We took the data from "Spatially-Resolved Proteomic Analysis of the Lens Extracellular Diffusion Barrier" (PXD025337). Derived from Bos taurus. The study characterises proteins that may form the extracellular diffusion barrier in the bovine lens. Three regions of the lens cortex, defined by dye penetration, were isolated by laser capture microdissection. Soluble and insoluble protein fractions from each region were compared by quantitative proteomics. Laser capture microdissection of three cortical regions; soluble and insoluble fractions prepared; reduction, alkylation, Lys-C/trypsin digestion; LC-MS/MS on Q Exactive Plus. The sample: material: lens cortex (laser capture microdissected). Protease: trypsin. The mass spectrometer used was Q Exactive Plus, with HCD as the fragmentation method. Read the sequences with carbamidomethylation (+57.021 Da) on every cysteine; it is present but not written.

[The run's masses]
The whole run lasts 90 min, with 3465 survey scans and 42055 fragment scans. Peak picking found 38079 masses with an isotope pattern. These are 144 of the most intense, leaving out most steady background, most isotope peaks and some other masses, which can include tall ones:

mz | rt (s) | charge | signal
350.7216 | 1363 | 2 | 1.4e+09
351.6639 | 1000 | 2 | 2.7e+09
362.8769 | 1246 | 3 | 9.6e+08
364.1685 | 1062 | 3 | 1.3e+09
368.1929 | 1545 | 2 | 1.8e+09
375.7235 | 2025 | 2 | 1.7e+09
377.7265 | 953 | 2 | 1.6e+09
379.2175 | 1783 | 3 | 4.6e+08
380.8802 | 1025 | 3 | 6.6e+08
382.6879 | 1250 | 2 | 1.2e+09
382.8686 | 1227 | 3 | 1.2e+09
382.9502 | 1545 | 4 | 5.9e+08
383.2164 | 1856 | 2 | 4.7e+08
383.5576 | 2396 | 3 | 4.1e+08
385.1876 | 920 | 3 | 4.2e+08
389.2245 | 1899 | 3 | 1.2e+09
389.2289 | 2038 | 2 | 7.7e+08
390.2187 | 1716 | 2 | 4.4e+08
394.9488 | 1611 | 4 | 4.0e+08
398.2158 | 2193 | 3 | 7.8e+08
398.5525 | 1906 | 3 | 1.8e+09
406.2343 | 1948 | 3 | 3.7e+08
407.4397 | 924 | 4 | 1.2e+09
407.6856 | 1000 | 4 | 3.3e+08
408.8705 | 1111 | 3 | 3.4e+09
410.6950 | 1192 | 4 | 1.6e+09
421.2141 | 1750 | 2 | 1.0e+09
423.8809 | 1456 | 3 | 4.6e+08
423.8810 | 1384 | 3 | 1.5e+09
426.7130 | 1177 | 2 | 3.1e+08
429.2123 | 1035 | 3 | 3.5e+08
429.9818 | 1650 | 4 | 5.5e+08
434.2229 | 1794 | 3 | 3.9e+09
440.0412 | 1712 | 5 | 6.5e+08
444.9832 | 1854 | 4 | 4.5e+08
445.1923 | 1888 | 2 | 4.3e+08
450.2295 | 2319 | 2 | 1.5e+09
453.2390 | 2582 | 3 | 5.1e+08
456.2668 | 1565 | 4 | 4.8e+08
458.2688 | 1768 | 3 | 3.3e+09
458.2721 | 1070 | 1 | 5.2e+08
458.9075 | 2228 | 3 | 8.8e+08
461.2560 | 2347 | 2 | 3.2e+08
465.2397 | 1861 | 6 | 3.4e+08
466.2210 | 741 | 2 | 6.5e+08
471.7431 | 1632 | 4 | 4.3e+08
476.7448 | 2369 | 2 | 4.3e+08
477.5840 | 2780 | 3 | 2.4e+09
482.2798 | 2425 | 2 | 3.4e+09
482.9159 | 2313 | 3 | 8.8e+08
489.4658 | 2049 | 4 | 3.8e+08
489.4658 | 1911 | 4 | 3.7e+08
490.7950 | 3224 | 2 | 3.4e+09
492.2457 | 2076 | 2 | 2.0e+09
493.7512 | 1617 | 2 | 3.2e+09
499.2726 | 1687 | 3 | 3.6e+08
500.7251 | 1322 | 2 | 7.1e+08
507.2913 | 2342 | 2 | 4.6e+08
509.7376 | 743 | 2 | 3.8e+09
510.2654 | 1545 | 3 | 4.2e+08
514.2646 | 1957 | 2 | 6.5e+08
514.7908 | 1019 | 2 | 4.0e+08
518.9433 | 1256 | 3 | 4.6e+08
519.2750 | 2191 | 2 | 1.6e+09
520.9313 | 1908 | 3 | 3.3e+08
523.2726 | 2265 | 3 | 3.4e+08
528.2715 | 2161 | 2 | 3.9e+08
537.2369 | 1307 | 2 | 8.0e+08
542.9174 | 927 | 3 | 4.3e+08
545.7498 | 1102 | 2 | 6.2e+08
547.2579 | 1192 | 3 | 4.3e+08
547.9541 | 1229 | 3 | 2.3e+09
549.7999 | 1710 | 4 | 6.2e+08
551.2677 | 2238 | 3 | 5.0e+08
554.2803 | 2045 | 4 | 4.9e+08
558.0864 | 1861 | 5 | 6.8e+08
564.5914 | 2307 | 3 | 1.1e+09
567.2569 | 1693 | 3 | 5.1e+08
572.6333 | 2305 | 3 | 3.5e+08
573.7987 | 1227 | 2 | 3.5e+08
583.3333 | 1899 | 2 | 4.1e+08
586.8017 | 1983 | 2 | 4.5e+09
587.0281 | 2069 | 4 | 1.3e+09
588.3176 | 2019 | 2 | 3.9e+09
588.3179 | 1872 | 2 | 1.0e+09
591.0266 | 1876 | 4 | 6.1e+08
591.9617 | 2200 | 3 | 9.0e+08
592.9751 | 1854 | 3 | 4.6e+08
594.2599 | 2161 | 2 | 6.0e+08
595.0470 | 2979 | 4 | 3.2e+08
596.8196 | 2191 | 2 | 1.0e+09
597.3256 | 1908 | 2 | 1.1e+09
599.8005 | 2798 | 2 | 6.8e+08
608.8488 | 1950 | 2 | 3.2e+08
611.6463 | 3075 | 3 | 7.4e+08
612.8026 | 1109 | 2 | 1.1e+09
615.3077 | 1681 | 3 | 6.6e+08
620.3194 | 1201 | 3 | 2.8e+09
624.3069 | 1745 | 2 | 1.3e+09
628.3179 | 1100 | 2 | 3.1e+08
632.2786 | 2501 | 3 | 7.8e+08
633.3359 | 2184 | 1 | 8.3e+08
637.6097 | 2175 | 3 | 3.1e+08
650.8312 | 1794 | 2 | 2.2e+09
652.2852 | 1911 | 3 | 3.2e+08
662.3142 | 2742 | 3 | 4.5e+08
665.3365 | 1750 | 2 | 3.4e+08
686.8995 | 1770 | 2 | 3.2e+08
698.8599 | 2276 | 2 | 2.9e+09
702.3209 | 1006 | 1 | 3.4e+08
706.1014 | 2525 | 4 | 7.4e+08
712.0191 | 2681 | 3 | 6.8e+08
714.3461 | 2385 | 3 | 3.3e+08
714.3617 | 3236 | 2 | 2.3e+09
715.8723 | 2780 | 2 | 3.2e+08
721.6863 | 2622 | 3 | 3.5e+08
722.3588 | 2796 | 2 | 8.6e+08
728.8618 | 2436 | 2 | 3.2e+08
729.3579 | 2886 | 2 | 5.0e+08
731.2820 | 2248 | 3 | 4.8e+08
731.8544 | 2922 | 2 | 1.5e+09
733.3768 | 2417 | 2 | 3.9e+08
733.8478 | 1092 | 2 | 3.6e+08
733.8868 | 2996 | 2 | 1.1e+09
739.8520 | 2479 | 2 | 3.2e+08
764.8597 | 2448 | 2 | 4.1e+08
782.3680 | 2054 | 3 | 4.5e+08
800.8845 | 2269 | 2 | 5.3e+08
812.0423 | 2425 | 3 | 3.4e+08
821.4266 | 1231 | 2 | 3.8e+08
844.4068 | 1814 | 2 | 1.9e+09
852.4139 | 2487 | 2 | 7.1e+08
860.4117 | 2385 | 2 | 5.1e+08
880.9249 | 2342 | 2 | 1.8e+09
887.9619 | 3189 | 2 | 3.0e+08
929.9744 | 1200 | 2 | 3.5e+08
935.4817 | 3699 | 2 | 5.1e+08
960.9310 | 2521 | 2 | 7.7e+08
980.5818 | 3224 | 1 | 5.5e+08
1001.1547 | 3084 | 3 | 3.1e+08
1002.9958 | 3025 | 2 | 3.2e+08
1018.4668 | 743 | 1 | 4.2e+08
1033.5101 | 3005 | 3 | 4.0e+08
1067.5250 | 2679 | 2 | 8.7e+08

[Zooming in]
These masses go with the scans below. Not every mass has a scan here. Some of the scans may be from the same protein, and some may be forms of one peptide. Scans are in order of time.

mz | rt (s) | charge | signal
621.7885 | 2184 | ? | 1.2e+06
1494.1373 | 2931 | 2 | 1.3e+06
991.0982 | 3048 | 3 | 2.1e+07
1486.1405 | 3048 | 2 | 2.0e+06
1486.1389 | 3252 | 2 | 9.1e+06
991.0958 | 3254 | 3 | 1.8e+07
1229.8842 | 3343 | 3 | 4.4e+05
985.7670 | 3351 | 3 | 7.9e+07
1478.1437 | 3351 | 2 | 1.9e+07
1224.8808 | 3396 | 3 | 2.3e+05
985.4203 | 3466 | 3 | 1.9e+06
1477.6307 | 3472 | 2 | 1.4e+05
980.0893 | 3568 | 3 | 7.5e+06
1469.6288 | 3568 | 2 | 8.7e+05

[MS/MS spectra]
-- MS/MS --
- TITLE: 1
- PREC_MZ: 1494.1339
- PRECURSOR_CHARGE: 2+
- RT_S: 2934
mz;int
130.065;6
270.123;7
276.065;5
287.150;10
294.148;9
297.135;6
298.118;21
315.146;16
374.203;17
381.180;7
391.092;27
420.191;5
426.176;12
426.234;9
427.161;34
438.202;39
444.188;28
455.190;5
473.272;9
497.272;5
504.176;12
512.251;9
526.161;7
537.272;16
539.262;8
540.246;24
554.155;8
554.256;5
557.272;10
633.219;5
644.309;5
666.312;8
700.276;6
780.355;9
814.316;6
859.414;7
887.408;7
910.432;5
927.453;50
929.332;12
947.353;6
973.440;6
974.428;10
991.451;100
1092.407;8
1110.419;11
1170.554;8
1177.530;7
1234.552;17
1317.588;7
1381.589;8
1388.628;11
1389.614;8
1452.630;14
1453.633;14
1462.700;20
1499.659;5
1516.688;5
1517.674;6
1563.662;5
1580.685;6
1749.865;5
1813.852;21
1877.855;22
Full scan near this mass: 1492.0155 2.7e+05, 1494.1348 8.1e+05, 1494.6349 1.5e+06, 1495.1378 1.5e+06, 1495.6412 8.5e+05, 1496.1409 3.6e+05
Sequence: QWEICDDYPSLQAM[Oxidation]GWPNNEVGSM[Oxidation]K (confidence 99%)
Source protein: Beta-crystallin A3 (CRYBA1, P11843)
Fragment matches: 294.15 (y2); 381.18 (y3); 438.20 (y4); 537.27 (y5); 666.31 (y6); 780.36 (y7); 991.45 (y9); 1177.53 (y10); 1234.55 (y11); 1381.59 (y12); 1452.63 (y13); 1580.69 (y14); 1877.86 (y17); 315.15 (b2); 444.19 (b3); 557.27 (b4); 947.35 (b7); 1110.42 (b8); 374.20 (y4-CH4SO); 420.19 (y4-H2O); 473.27 (y5-CH4SO); 927.45 (y9-CH4SO); 973.44 (y9-H2O); 974.43 (y9-NH3); 1170.55 (y11-CH4SO); 1317.59 (y12-CH4SO); 1388.63 (y13-CH4SO); 1516.69 (y14-CH4SO); 1563.66 (y14-NH3); 1813.85 (y17-CH4SO); 297.14 (b2-H2O); 298.12 (b2-NH3); 426.18 (b3-H2O); 427.16 (b3-NH3); 539.26 (b4-H2O); 540.25 (b4-NH3); 700.28 (b5-NH3); 814.32 (b6-H2O); 1092.41 (b8-H2O); 287.15 (a2); 276.07 (CD internal); 391.09 (CDD internal); 426.23 (PSLQ internal); 455.19 (PNNE internal); 497.27 (PSLQA internal); 504.18 (ICDD internal); 554.16 (CDDY internal); 554.26 (PNNEV internal); 644.31 (PSLQAM[Oxidation] internal); 1453.63 (y13 13C)

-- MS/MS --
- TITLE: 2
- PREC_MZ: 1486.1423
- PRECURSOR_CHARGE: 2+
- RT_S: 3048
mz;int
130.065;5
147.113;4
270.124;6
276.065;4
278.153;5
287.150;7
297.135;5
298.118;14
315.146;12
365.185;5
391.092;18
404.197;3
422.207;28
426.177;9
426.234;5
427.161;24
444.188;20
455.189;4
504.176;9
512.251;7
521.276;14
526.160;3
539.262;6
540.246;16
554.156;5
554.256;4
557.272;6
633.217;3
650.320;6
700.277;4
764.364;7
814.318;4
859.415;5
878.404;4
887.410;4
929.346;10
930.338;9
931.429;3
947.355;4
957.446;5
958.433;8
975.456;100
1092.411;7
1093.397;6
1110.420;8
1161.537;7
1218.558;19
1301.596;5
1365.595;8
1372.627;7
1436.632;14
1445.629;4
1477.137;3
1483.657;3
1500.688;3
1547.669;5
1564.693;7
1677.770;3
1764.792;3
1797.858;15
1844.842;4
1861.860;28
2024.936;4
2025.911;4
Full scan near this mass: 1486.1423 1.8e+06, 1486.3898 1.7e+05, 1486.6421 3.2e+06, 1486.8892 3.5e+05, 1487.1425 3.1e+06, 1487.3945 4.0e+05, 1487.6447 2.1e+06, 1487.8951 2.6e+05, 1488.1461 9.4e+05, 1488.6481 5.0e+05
Against scan 1, this peptide measures about 15.98 Da lighter. Recurring here: scan 1's b2, b3, b4, b7 and b8. Moved by the same mass: scan 1's y5 to 521.28, y6 to 650.32, y7 to 764.36, y9 to 975.46, y10 to 1161.54.
Sequence: QWEICDDYPSLQAM[Oxidation]GWPNNEVGSMK (confidence 99%)
Source protein: Beta-crystallin A3 (CRYBA1, P11843)
Fragment matches: 147.11 (y1); 278.15 (y2); 365.19 (y3); 422.21 (y4); 521.28 (y5); 650.32 (y6); 764.36 (y7); 878.40 (y8); 975.46 (y9); 1161.54 (y10); 1218.56 (y11); 1365.60 (y12); 1436.63 (y13); 1564.69 (y14); 1677.77 (y15); 1764.79 (y16); 1861.86 (y17); 931.43 (y17++); 2024.94 (y18); 315.15 (b2); 444.19 (b3); 557.27 (b4); 947.36 (b7); 1110.42 (b8); 404.20 (y4-H2O); 957.45 (y9-H2O); 958.43 (y9-NH3); 1301.60 (y12-CH4SO); 1372.63 (y13-CH4SO); 1500.69 (y14-CH4SO); 1547.67 (y14-NH3); 1797.86 (y17-CH4SO); 1844.84 (y17-NH3); 297.14 (b2-H2O); 298.12 (b2-NH3); 426.18 (b3-H2O); 427.16 (b3-NH3); 539.26 (b4-H2O); 540.25 (b4-NH3); 700.28 (b5-NH3); 814.32 (b6-H2O); 929.35 (b7-H2O); 930.34 (b7-NH3); 1092.41 (b8-H2O); 1093.40 (b8-NH3); 287.15 (a2); 1477.14 (prec-H2O++); 276.07 (CD internal); 391.09 (CDD internal); 426.23 (PSLQ internal); 455.19 (PNNE internal); 504.18 (ICDD internal); 554.16 (CDDY internal); 554.26 (PNNEV internal)

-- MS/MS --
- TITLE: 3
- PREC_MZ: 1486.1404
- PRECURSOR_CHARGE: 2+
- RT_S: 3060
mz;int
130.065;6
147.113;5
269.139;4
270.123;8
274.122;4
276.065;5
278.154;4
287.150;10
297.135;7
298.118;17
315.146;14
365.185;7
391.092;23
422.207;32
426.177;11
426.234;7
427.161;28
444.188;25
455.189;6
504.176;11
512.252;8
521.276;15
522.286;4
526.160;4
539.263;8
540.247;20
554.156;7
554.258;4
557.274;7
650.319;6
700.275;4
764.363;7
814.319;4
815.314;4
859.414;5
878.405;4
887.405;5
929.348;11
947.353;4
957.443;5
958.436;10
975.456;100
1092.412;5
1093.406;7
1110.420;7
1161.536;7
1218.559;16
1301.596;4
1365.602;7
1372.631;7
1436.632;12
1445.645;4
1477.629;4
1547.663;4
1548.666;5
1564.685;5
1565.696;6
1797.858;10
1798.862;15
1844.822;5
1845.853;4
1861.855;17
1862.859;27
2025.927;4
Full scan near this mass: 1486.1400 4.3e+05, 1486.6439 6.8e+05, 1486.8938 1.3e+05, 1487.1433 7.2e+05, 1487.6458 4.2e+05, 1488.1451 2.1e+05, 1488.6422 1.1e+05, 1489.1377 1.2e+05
Same precursor as scan 2 and at about the same time. Recurring here: that scan's y8, y9, y10, y11, y12, y13, y14 and y17.
Sequence: QWEICDDYPSLQAM[Oxidation]GWPNNEVGSMK (confidence 99%)
Source protein: Beta-crystallin A3 (CRYBA1, P11843)
Fragment matches: 147.11 (y1); 278.15 (y2); 365.19 (y3); 422.21 (y4); 521.28 (y5); 650.32 (y6); 764.36 (y7); 878.41 (y8); 975.46 (y9); 1161.54 (y10); 1218.56 (y11); 1365.60 (y12); 1436.63 (y13); 1564.69 (y14); 1861.86 (y17); 315.15 (b2); 444.19 (b3); 557.27 (b4); 947.35 (b7); 1110.42 (b8); 957.44 (y9-H2O); 958.44 (y9-NH3); 1301.60 (y12-CH4SO); 1372.63 (y13-CH4SO); 1547.66 (y14-NH3); 1797.86 (y17-CH4SO); 1844.82 (y17-NH3); 297.14 (b2-H2O); 298.12 (b2-NH3); 426.18 (b3-H2O); 427.16 (b3-NH3); 539.26 (b4-H2O); 540.25 (b4-NH3); 700.28 (b5-NH3); 814.32 (b6-H2O); 929.35 (b7-H2O); 1092.41 (b8-H2O); 287.15 (a2); 1477.63 (prec-NH3++); 274.12 (IC internal); 276.07 (CD internal); 391.09 (CDD internal); 426.23 (PSLQ internal); 455.19 (PNNE internal); 504.18 (ICDD internal); 554.16 (CDDY internal); 554.26 (PNNEV internal); 1548.67 (y14-NH3 13C); 1565.70 (y14 13C); 1798.86 (y17-CH4SO 13C); 1862.86 (y17 13C)

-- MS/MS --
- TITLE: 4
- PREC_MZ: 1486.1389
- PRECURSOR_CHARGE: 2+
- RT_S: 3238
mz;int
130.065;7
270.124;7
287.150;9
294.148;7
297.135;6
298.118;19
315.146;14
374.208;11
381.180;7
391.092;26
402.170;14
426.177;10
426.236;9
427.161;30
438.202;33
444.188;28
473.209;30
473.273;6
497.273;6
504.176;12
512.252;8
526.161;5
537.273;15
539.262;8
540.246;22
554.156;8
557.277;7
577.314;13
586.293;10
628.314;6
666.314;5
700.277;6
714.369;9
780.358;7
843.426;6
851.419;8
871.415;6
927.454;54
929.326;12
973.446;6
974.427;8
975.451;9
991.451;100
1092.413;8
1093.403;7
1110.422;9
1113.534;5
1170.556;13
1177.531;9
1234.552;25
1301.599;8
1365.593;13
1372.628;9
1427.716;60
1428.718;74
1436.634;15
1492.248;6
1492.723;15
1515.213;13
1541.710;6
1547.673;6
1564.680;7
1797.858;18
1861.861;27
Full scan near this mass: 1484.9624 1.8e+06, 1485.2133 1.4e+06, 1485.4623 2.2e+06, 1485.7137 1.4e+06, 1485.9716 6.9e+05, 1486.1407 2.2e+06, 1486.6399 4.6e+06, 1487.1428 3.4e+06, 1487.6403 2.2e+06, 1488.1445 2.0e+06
The same precursor as scan 3, but 3 min later. A modification may sit on another residue here, which would move the fragments between the two sites. Shared peaks include scan 3's b2, b3, b4, b8, y12, y13, y14 and y17.
Sequence: QWEICDDYPSLQAMGWPNNEVGSM[Oxidation]K (confidence 99%)
Source protein: Beta-crystallin A3 (CRYBA1, P11843)
Fragment matches: 294.15 (y2); 381.18 (y3); 438.20 (y4); 537.27 (y5); 666.31 (y6); 780.36 (y7); 991.45 (y9); 1177.53 (y10); 1234.55 (y11); 1365.59 (y12); 1436.63 (y13); 1564.68 (y14); 1861.86 (y17); 315.15 (b2); 444.19 (b3); 557.28 (b4); 1110.42 (b8); 473.27 (y5-CH4SO); 927.45 (y9-CH4SO); 973.45 (y9-H2O); 974.43 (y9-NH3); 1113.53 (y10-CH4SO); 1170.56 (y11-CH4SO); 1301.60 (y12-CH4SO); 1372.63 (y13-CH4SO); 1547.67 (y14-NH3); 1797.86 (y17-CH4SO); 297.14 (b2-H2O); 298.12 (b2-NH3); 426.18 (b3-H2O); 427.16 (b3-NH3); 539.26 (b4-H2O); 540.25 (b4-NH3); 700.28 (b5-NH3); 1092.41 (b8-H2O); 1093.40 (b8-NH3); 287.15 (a2); 391.09 (CDD internal); 426.24 (PSLQ internal); 497.27 (PSLQA internal); 504.18 (ICDD internal); 554.16 (CDDY internal); 628.31 (PSLQAM internal)

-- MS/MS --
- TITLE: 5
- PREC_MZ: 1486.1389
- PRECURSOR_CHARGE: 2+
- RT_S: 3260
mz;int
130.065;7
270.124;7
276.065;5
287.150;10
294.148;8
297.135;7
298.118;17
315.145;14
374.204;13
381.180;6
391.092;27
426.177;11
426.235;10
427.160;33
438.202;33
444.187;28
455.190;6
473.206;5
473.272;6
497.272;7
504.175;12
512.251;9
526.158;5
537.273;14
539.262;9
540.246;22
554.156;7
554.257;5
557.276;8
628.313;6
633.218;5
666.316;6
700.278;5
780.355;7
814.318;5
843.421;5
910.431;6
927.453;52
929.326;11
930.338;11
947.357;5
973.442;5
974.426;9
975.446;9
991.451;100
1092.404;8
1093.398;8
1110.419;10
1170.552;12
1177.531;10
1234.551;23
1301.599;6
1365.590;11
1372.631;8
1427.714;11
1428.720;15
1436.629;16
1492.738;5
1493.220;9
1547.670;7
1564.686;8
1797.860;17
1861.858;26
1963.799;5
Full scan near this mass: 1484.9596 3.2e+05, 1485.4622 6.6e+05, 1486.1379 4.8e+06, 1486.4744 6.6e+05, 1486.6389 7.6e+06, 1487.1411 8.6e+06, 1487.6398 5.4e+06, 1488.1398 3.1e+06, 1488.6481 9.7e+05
Same precursor as scan 4 and at about the same time. Recurring here: that scan's y7, y9, y10, y11, y12, y13, y14 and y17.
Sequence: QWEICDDYPSLQAMGWPNNEVGSM[Oxidation]K (confidence 99%)
Source protein: Beta-crystallin A3 (CRYBA1, P11843)
Fragment matches: 294.15 (y2); 381.18 (y3); 438.20 (y4); 537.27 (y5); 666.32 (y6); 780.36 (y7); 991.45 (y9); 1177.53 (y10); 1234.55 (y11); 1365.59 (y12); 1436.63 (y13); 1564.69 (y14); 1861.86 (y17); 315.15 (b2); 444.19 (b3); 557.28 (b4); 947.36 (b7); 1110.42 (b8); 374.20 (y4-CH4SO); 473.27 (y5-CH4SO); 927.45 (y9-CH4SO); 973.44 (y9-H2O); 974.43 (y9-NH3); 1170.55 (y11-CH4SO); 1301.60 (y12-CH4SO); 1372.63 (y13-CH4SO); 1547.67 (y14-NH3); 1797.86 (y17-CH4SO); 297.14 (b2-H2O); 298.12 (b2-NH3); 426.18 (b3-H2O); 427.16 (b3-NH3); 539.26 (b4-H2O); 540.25 (b4-NH3); 700.28 (b5-NH3); 814.32 (b6-H2O); 930.34 (b7-NH3); 1092.40 (b8-H2O); 1093.40 (b8-NH3); 1963.80 (b16-NH3); 287.15 (a2); 276.07 (CD internal); 391.09 (CDD internal); 426.24 (PSLQ internal); 455.19 (PNNE internal); 497.27 (PSLQA internal); 504.18 (ICDD internal); 554.16 (CDDY internal); 554.26 (PNNEV internal); 628.31 (PSLQAM internal)

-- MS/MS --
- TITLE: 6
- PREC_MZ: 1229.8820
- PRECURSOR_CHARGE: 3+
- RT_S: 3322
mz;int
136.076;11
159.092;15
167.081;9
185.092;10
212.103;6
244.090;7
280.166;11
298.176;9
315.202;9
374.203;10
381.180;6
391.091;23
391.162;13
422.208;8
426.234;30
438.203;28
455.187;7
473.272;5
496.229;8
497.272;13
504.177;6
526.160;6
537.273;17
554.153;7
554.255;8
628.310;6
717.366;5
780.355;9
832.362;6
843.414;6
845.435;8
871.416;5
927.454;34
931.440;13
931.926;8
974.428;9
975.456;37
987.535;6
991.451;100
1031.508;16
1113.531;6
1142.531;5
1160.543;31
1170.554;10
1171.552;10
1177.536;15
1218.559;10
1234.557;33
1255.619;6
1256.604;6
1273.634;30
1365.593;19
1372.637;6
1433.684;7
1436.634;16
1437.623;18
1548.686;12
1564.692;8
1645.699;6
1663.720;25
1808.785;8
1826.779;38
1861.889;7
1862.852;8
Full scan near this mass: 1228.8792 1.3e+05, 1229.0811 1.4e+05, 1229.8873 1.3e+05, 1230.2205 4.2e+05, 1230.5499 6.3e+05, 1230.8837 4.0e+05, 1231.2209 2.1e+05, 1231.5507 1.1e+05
Compared with scan 1, this peptide measures about 700.37 Da heavier. The peaks in common include scan 1's y3, y4, y5, y7, y9, y10 and y11.
Sequence: ENFIGRQWEICDDYPSLQAMGWPNNEVGSM[Oxidation]K (confidence 99%)
Source protein: Beta-crystallin A3 (CRYBA1, P11843)
Fragment matches: 381.18 (y3); 438.20 (y4); 537.27 (y5); 780.36 (y7); 991.45 (y9); 496.23 (y9++); 1177.54 (y10); 1234.56 (y11); 1365.59 (y12); 1436.63 (y13); 1564.69 (y14); 931.44 (y17++); 244.09 (b2); 391.16 (b3); 717.37 (b6); 845.44 (b7); 1031.51 (b8); 1160.54 (b9); 1273.63 (b10); 1433.68 (b11); 1548.69 (b12); 1663.72 (b13); 832.36 (b13++); 1826.78 (b14); 374.20 (y4-CH4SO); 473.27 (y5-CH4SO); 927.45 (y9-CH4SO); 974.43 (y9-NH3); 1113.53 (y10-CH4SO); 1170.55 (y11-CH4SO); 1372.64 (y13-CH4SO); 1142.53 (b9-H2O); 1255.62 (b10-H2O); 1256.60 (b10-NH3); 628.31 (b10-H2O++); 1645.70 (b13-H2O); 1808.79 (b14-H2O); 1218.56 (b20-H2O++); 167.08 (PS-H2O internal); 185.09 (PS internal); 212.10 (PN internal); 280.17 (PSL-H2O internal); 298.18 (PSL internal); 391.09 (CDD internal); 426.23 (PSLQ internal); 455.19 (PNNE internal); 497.27 (PSLQA internal); 504.18 (ICDD internal); 554.15 (CDDY internal); 554.26 (PNNEV internal); 136.08 (immonium Y); 159.09 (immonium W); 1171.55 (y11-CH4SO 13C)

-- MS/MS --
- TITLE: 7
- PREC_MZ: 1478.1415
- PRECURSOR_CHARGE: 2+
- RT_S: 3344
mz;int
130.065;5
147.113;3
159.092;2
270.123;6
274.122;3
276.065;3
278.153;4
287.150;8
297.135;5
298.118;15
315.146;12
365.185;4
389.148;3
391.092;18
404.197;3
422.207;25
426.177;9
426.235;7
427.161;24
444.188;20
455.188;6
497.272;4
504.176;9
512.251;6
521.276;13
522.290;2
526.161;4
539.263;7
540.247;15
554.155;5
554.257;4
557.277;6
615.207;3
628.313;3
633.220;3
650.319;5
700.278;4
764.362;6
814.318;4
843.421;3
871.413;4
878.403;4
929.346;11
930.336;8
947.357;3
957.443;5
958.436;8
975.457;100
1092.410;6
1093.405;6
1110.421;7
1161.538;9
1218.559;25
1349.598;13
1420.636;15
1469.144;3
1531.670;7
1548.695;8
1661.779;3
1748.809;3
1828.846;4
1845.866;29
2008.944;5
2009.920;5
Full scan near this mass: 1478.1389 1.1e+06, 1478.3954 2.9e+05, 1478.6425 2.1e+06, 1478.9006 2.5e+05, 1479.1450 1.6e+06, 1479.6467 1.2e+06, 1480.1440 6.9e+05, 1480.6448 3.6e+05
Against scan 4, this peptide measures about 15.99 Da lighter. Recurring here: that scan's b2, b3, b4 and b8. Shifted by that mass: scan 4's y2 to 278.15, y3 to 365.19, y4 to 422.21, y5 to 521.28, y6 to 650.32.
Sequence: QWEICDDYPSLQAMGWPNNEVGSMK (confidence 99%)
Source protein: Beta-crystallin A3 (CRYBA1, P11843)
Fragment matches: 147.11 (y1); 278.15 (y2); 365.19 (y3); 422.21 (y4); 521.28 (y5); 650.32 (y6); 764.36 (y7); 878.40 (y8); 975.46 (y9); 1161.54 (y10); 1218.56 (y11); 1349.60 (y12); 1420.64 (y13); 1548.70 (y14); 1661.78 (y15); 1748.81 (y16); 1845.87 (y17); 2008.94 (y18); 315.15 (b2); 444.19 (b3); 557.28 (b4); 947.36 (b7); 1110.42 (b8); 404.20 (y4-H2O); 957.44 (y9-H2O); 958.44 (y9-NH3); 1531.67 (y14-NH3); 1828.85 (y17-NH3); 297.14 (b2-H2O); 298.12 (b2-NH3); 426.18 (b3-H2O); 427.16 (b3-NH3); 539.26 (b4-H2O); 540.25 (b4-NH3); 700.28 (b5-NH3); 814.32 (b6-H2O); 929.35 (b7-H2O); 930.34 (b7-NH3); 1092.41 (b8-H2O); 287.15 (a2); 1469.14 (prec-H2O++); 274.12 (IC internal); 276.07 (CD internal); 389.15 (ICD internal); 391.09 (CDD internal); 426.24 (PSLQ internal); 455.19 (PNNE internal); 497.27 (PSLQA internal); 504.18 (ICDD internal); 554.16 (CDDY internal); 554.26 (PNNEV internal); 628.31 (PSLQAM internal); 159.09 (immonium W); 1093.41 (b8-H2O 13C)

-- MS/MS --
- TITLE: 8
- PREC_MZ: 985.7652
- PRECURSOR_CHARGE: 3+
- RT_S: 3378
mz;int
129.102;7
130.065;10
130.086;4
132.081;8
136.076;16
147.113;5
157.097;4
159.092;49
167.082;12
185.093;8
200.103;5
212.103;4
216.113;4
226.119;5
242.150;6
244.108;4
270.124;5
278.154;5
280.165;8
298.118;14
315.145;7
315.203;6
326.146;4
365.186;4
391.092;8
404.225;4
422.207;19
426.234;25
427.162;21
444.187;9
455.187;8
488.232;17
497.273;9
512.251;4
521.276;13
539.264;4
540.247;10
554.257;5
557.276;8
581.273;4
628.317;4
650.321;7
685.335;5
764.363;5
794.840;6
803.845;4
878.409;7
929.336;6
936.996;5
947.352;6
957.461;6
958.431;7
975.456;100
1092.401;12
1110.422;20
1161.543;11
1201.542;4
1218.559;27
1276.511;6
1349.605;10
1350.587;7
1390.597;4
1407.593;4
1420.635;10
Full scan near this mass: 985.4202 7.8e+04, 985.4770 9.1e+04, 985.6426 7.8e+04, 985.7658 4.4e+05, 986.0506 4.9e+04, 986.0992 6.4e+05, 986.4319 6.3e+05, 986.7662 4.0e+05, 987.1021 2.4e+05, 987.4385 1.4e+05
Same neutral mass as scan 7, at another charge. Shared peaks include that scan's y6, y7, y8, y9, y10, y11, y12 and y13.
Sequence: QWEICDDYPSLQAMGWPNNEVGSMK (confidence 99%)
Source protein: Beta-crystallin A3 (CRYBA1, P11843)
Fragment matches: 147.11 (y1); 278.15 (y2); 365.19 (y3); 422.21 (y4); 521.28 (y5); 650.32 (y6); 764.36 (y7); 878.41 (y8); 975.46 (y9); 488.23 (y9++); 1161.54 (y10); 581.27 (y10++); 1218.56 (y11); 1349.61 (y12); 1420.64 (y13); 315.15 (b2); 444.19 (b3); 557.28 (b4); 947.35 (b7); 1110.42 (b8); 1407.59 (b11); 129.10 (y1-H2O); 130.09 (y1-NH3); 958.43 (y9-NH3); 1201.54 (y11-NH3); 298.12 (b2-NH3); 427.16 (b3-NH3); 539.26 (b4-H2O); 540.25 (b4-NH3); 1092.40 (b8-H2O); 157.10 (VG internal); 167.08 (PS-H2O internal); 185.09 (PS internal); 200.10 (QA internal); 212.10 (PN internal); 216.11 (GW-CO internal); 242.15 (LQ internal); 244.11 (GW internal); 326.15 (PNN internal); 391.09 (CDD internal); 426.23 (PSLQ internal); 455.19 (PNNE internal); 497.27 (PSLQA internal); 554.26 (PNNEV internal); 628.32 (PSLQAM internal); 136.08 (immonium Y); 159.09 (immonium W)

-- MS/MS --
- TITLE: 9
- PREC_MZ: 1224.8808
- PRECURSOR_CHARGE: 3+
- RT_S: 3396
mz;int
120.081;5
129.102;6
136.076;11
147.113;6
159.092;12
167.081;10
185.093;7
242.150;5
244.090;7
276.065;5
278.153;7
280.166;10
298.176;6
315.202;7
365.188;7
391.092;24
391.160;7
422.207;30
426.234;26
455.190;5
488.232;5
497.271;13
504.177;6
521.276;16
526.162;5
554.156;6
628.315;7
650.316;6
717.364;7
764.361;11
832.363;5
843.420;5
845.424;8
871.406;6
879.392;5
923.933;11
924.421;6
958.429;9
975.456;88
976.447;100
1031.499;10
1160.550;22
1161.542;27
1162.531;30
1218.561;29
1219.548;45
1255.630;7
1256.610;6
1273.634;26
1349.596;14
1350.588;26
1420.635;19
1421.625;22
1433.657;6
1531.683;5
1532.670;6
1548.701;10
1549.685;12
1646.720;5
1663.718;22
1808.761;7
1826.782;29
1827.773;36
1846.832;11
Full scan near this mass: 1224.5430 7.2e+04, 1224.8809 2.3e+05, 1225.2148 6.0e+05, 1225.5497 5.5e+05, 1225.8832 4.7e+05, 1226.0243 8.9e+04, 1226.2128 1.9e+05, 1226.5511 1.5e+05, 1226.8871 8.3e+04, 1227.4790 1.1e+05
Relative to scan 6, this peptide measures about 15.00 Da lighter. Shared peaks include scan 6's b8, b9, b10, b11, b12, b13, b13++ and b14. Moved by the same mass, divided by the ion's charge: scan 6's y14 to 1549.69, y17++ to 923.93.
Sequence: ENFIGRQWEICDDYPSLQ[Deamidated]AMGWPNNEVGSMK (confidence 75%) / ENFIGRQWEICDDYPSLQAMGWPN[Deamidated]NEVGSMK (confidence 20%)
Localization is not certain.
Source protein: Beta-crystallin A3 (CRYBA1, P11843)
Fragment matches, taking the likeliest candidate: 147.11 (y1); 278.15 (y2); 365.19 (y3); 422.21 (y4); 521.28 (y5); 650.32 (y6); 764.36 (y7); 975.46 (y9); 488.23 (y9++); 1161.54 (y10); 1218.56 (y11); 1349.60 (y12); 1420.64 (y13); 1549.69 (y14); 1846.83 (y17); 923.93 (y17++); 244.09 (b2); 391.16 (b3); 717.36 (b6); 845.42 (b7); 1031.50 (b8); 1160.55 (b9); 1273.63 (b10); 1433.66 (b11); 1548.70 (b12); 1663.72 (b13); 832.36 (b13++); 1826.78 (b14); 1162.53 (b19++); 129.10 (y1-H2O); 958.43 (y9-NH3); 1532.67 (y14-NH3); 1255.63 (b10-H2O); 1256.61 (b10-NH3); 628.32 (b10-H2O++); 1531.68 (b12-NH3); 1808.76 (b14-H2O); 167.08 (PS-H2O internal); 185.09 (PS internal); 276.07 (CD internal); 280.17 (PSL-H2O internal); 298.18 (PSL internal); 391.09 (CDD internal); 455.19 (PNNE internal); 504.18 (ICDD internal); 554.16 (CDDY internal); 120.08 (immonium F); 136.08 (immonium Y); 159.09 (immonium W); 1827.77 (b14 13C)

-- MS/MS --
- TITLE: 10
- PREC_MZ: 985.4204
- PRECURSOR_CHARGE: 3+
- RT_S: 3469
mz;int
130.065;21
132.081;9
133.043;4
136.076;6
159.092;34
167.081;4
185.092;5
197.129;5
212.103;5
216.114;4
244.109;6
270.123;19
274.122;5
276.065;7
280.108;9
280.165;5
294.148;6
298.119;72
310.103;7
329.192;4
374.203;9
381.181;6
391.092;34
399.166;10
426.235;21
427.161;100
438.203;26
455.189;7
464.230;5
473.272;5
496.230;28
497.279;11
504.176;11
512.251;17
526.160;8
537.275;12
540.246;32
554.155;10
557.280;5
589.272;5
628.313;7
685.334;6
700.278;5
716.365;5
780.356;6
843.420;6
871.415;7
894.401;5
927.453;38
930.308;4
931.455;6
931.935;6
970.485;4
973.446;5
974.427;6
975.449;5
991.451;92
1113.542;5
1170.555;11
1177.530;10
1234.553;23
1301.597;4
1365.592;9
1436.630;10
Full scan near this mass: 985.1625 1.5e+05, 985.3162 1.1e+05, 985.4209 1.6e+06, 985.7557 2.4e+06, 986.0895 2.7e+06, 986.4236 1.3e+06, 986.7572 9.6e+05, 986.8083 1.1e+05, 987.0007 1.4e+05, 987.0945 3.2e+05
Against scan 4, the neutral mass is about 17.02 Da lighter. Shared peaks include scan 4's y4, y5, y7, y9, y10, y11, y12 and y13. Moved by the same mass: scan 4's b2 to 298.12, b3 to 427.16, b4 to 540.25.
Sequence: [Gln->pyro-Glu]-QWEICDDYPSLQAMGWPNNEVGSM[Oxidation]K (confidence 99%)
Source protein: Beta-crystallin A3 (CRYBA1, P11843)
Fragment matches: 294.15 (y2); 381.18 (y3); 438.20 (y4); 537.28 (y5); 780.36 (y7); 894.40 (y8); 991.45 (y9); 496.23 (y9++); 1177.53 (y10); 589.27 (y10++); 1234.55 (y11); 1365.59 (y12); 1436.63 (y13); 298.12 (b2); 427.16 (b3); 540.25 (b4); 700.28 (b5); 374.20 (y4-CH4SO); 473.27 (y5-CH4SO); 927.45 (y9-CH4SO); 973.45 (y9-H2O); 974.43 (y9-NH3); 464.23 (y9-CH4SO++); 1170.56 (y11-CH4SO); 1301.60 (y12-CH4SO); 280.11 (b2-H2O); 270.12 (a2); 399.17 (a3); 512.25 (a4); 167.08 (PS-H2O internal); 185.09 (PS internal); 212.10 (PN internal); 216.11 (GW-CO internal); 244.11 (GW internal); 274.12 (IC internal); 276.07 (CD internal); 391.09 (CDD internal); 426.24 (PSLQ internal); 455.19 (PNNE internal); 504.18 (ICDD internal); 554.16 (CDDY internal); 628.31 (PSLQAM internal); 133.04 (immonium C(cam)); 136.08 (immonium Y); 159.09 (immonium W)

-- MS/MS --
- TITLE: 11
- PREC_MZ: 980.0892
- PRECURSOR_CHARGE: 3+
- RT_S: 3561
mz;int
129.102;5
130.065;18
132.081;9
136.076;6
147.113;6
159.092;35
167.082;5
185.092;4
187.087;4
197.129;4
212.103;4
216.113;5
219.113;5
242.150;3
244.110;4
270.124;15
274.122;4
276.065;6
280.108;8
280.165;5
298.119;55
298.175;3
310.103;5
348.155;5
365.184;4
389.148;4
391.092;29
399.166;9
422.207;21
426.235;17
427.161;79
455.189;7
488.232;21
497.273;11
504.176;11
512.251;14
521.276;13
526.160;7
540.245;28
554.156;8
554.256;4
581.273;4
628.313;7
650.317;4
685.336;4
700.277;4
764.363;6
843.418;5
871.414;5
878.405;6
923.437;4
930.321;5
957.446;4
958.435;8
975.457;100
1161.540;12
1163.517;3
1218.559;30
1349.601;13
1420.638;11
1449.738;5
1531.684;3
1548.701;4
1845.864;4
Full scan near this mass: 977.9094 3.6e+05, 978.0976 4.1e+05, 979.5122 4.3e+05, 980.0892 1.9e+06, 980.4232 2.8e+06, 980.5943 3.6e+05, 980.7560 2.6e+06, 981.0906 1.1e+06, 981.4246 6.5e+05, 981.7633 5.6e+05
Compared with scan 10, this peptide measures about 15.99 Da lighter. The peaks in common include that scan's b2, b3, b4 and b5. Shifted by that mass: that scan's y3 to 365.18, y4 to 422.21, y5 to 521.28, y7 to 764.36, y8 to 878.41.
Sequence: [Gln->pyro-Glu]-QWEICDDYPSLQAMGWPNNEVGSMK (confidence 99%)
Source protein: Beta-crystallin A3 (CRYBA1, P11843)
Fragment matches: 147.11 (y1); 365.18 (y3); 422.21 (y4); 521.28 (y5); 650.32 (y6); 764.36 (y7); 878.41 (y8); 975.46 (y9); 488.23 (y9++); 1161.54 (y10); 581.27 (y10++); 1218.56 (y11); 1349.60 (y12); 1420.64 (y13); 1548.70 (y14); 1845.86 (y17); 923.44 (y17++); 298.12 (b2); 427.16 (b3); 540.25 (b4); 700.28 (b5); 129.10 (y1-H2O); 348.16 (y3-NH3); 957.45 (y9-H2O); 958.44 (y9-NH3); 280.11 (b2-H2O); 270.12 (a2); 399.17 (a3); 512.25 (a4); 167.08 (PS-H2O internal); 185.09 (PS internal); 212.10 (PN internal); 216.11 (GW-CO internal); 242.15 (LQ internal); 244.11 (GW internal); 274.12 (IC internal); 276.07 (CD internal); 280.17 (PSL-H2O internal); 298.18 (PSL internal); 389.15 (ICD internal); 391.09 (CDD internal); 426.24 (PSLQ internal); 455.19 (PNNE internal); 497.27 (PSLQA internal); 504.18 (ICDD internal); 554.16 (CDDY internal); 554.26 (PNNEV internal); 628.31 (PSLQAM internal); 136.08 (immonium Y); 159.09 (immonium W)

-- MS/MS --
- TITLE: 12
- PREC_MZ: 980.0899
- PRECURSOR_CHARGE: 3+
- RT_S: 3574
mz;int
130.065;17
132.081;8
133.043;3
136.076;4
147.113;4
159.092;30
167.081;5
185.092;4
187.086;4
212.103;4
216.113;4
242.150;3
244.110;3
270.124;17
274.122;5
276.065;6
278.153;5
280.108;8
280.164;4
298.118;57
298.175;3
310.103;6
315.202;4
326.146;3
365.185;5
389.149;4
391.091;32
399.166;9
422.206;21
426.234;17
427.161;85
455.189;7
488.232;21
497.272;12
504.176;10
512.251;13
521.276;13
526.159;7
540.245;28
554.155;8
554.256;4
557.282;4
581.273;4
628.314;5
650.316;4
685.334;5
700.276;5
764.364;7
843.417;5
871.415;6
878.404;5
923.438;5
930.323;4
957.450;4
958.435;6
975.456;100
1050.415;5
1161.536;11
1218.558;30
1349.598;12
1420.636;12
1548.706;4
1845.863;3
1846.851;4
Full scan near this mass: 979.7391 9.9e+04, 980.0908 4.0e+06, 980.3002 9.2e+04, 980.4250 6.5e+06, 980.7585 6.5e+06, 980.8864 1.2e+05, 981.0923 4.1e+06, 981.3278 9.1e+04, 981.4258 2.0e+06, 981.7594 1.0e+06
Same precursor as scan 11 and at about the same time. Recurring here: scan 11's y10, y10++, y11, y12, y13, y14, y17 and y17++.
Sequence: [Gln->pyro-Glu]-QWEICDDYPSLQAMGWPNNEVGSMK (confidence 99%)
Source protein: Beta-crystallin A3 (CRYBA1, P11843)
Fragment matches: 147.11 (y1); 278.15 (y2); 365.19 (y3); 422.21 (y4); 521.28 (y5); 650.32 (y6); 764.36 (y7); 878.40 (y8); 975.46 (y9); 488.23 (y9++); 1161.54 (y10); 581.27 (y10++); 1218.56 (y11); 1349.60 (y12); 1420.64 (y13); 1548.71 (y14); 1845.86 (y17); 923.44 (y17++); 298.12 (b2); 427.16 (b3); 540.25 (b4); 700.28 (b5); 930.32 (b7); 957.45 (y9-H2O); 958.44 (y9-NH3); 280.11 (b2-H2O); 270.12 (a2); 399.17 (a3); 512.25 (a4); 167.08 (PS-H2O internal); 185.09 (PS internal); 212.10 (PN internal); 216.11 (GW-CO internal); 242.15 (LQ internal); 244.11 (GW internal); 274.12 (IC internal); 276.07 (CD internal); 280.16 (PSL-H2O internal); 298.18 (PSL internal); 326.15 (PNN internal); 389.15 (ICD internal); 391.09 (CDD internal); 426.23 (PSLQ internal); 455.19 (PNNE internal); 497.27 (PSLQA internal); 504.18 (ICDD internal); 554.16 (CDDY internal); 554.26 (PNNEV internal); 628.31 (PSLQAM internal); 133.04 (immonium C(cam)); 136.08 (immonium Y); 159.09 (immonium W)

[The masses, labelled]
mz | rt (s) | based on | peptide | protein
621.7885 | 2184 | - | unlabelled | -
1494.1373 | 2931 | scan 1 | QWEICDDYPSLQAM[Oxidation]GWPNNEVGSM[Oxidation]K | CRYBA1
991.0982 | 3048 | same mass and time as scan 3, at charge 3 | QWEICDDYPSLQAM[Oxidation]GWPNNEVGSMK | CRYBA1
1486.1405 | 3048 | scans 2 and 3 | QWEICDDYPSLQAM[Oxidation]GWPNNEVGSMK | CRYBA1
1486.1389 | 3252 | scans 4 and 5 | QWEICDDYPSLQAMGWPNNEVGSM[Oxidation]K | CRYBA1
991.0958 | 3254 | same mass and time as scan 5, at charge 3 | QWEICDDYPSLQAMGWPNNEVGSM[Oxidation]K | CRYBA1
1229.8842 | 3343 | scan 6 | ENFIGRQWEICDDYPSLQAMGWPNNEVGSM[Oxidation]K | CRYBA1
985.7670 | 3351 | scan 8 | QWEICDDYPSLQAMGWPNNEVGSMK | CRYBA1
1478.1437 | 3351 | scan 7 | QWEICDDYPSLQAMGWPNNEVGSMK | CRYBA1
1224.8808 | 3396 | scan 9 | ENFIGRQWEICDDYPSLQ[Deamidated]AMGWPNNEVGSMK (site uncertain) | CRYBA1
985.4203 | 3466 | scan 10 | [Gln->pyro-Glu]-QWEICDDYPSLQAMGWPNNEVGSM[Oxidation]K | CRYBA1
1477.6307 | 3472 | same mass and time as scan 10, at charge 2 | [Gln->pyro-Glu]-QWEICDDYPSLQAMGWPNNEVGSM[Oxidation]K | CRYBA1
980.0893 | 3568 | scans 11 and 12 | [Gln->pyro-Glu]-QWEICDDYPSLQAMGWPNNEVGSMK | CRYBA1
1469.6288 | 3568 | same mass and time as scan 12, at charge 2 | [Gln->pyro-Glu]-QWEICDDYPSLQAMGWPNNEVGSMK | CRYBA1

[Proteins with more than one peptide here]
- Scans 1, 2, 3, 4, 5, 6, 7, 8, 9, 10, 11 and 12: 2 peptides of Beta-crystallin A3 (CRYBA1, P11843). These scans cover residues 132-162 of its 215 residues.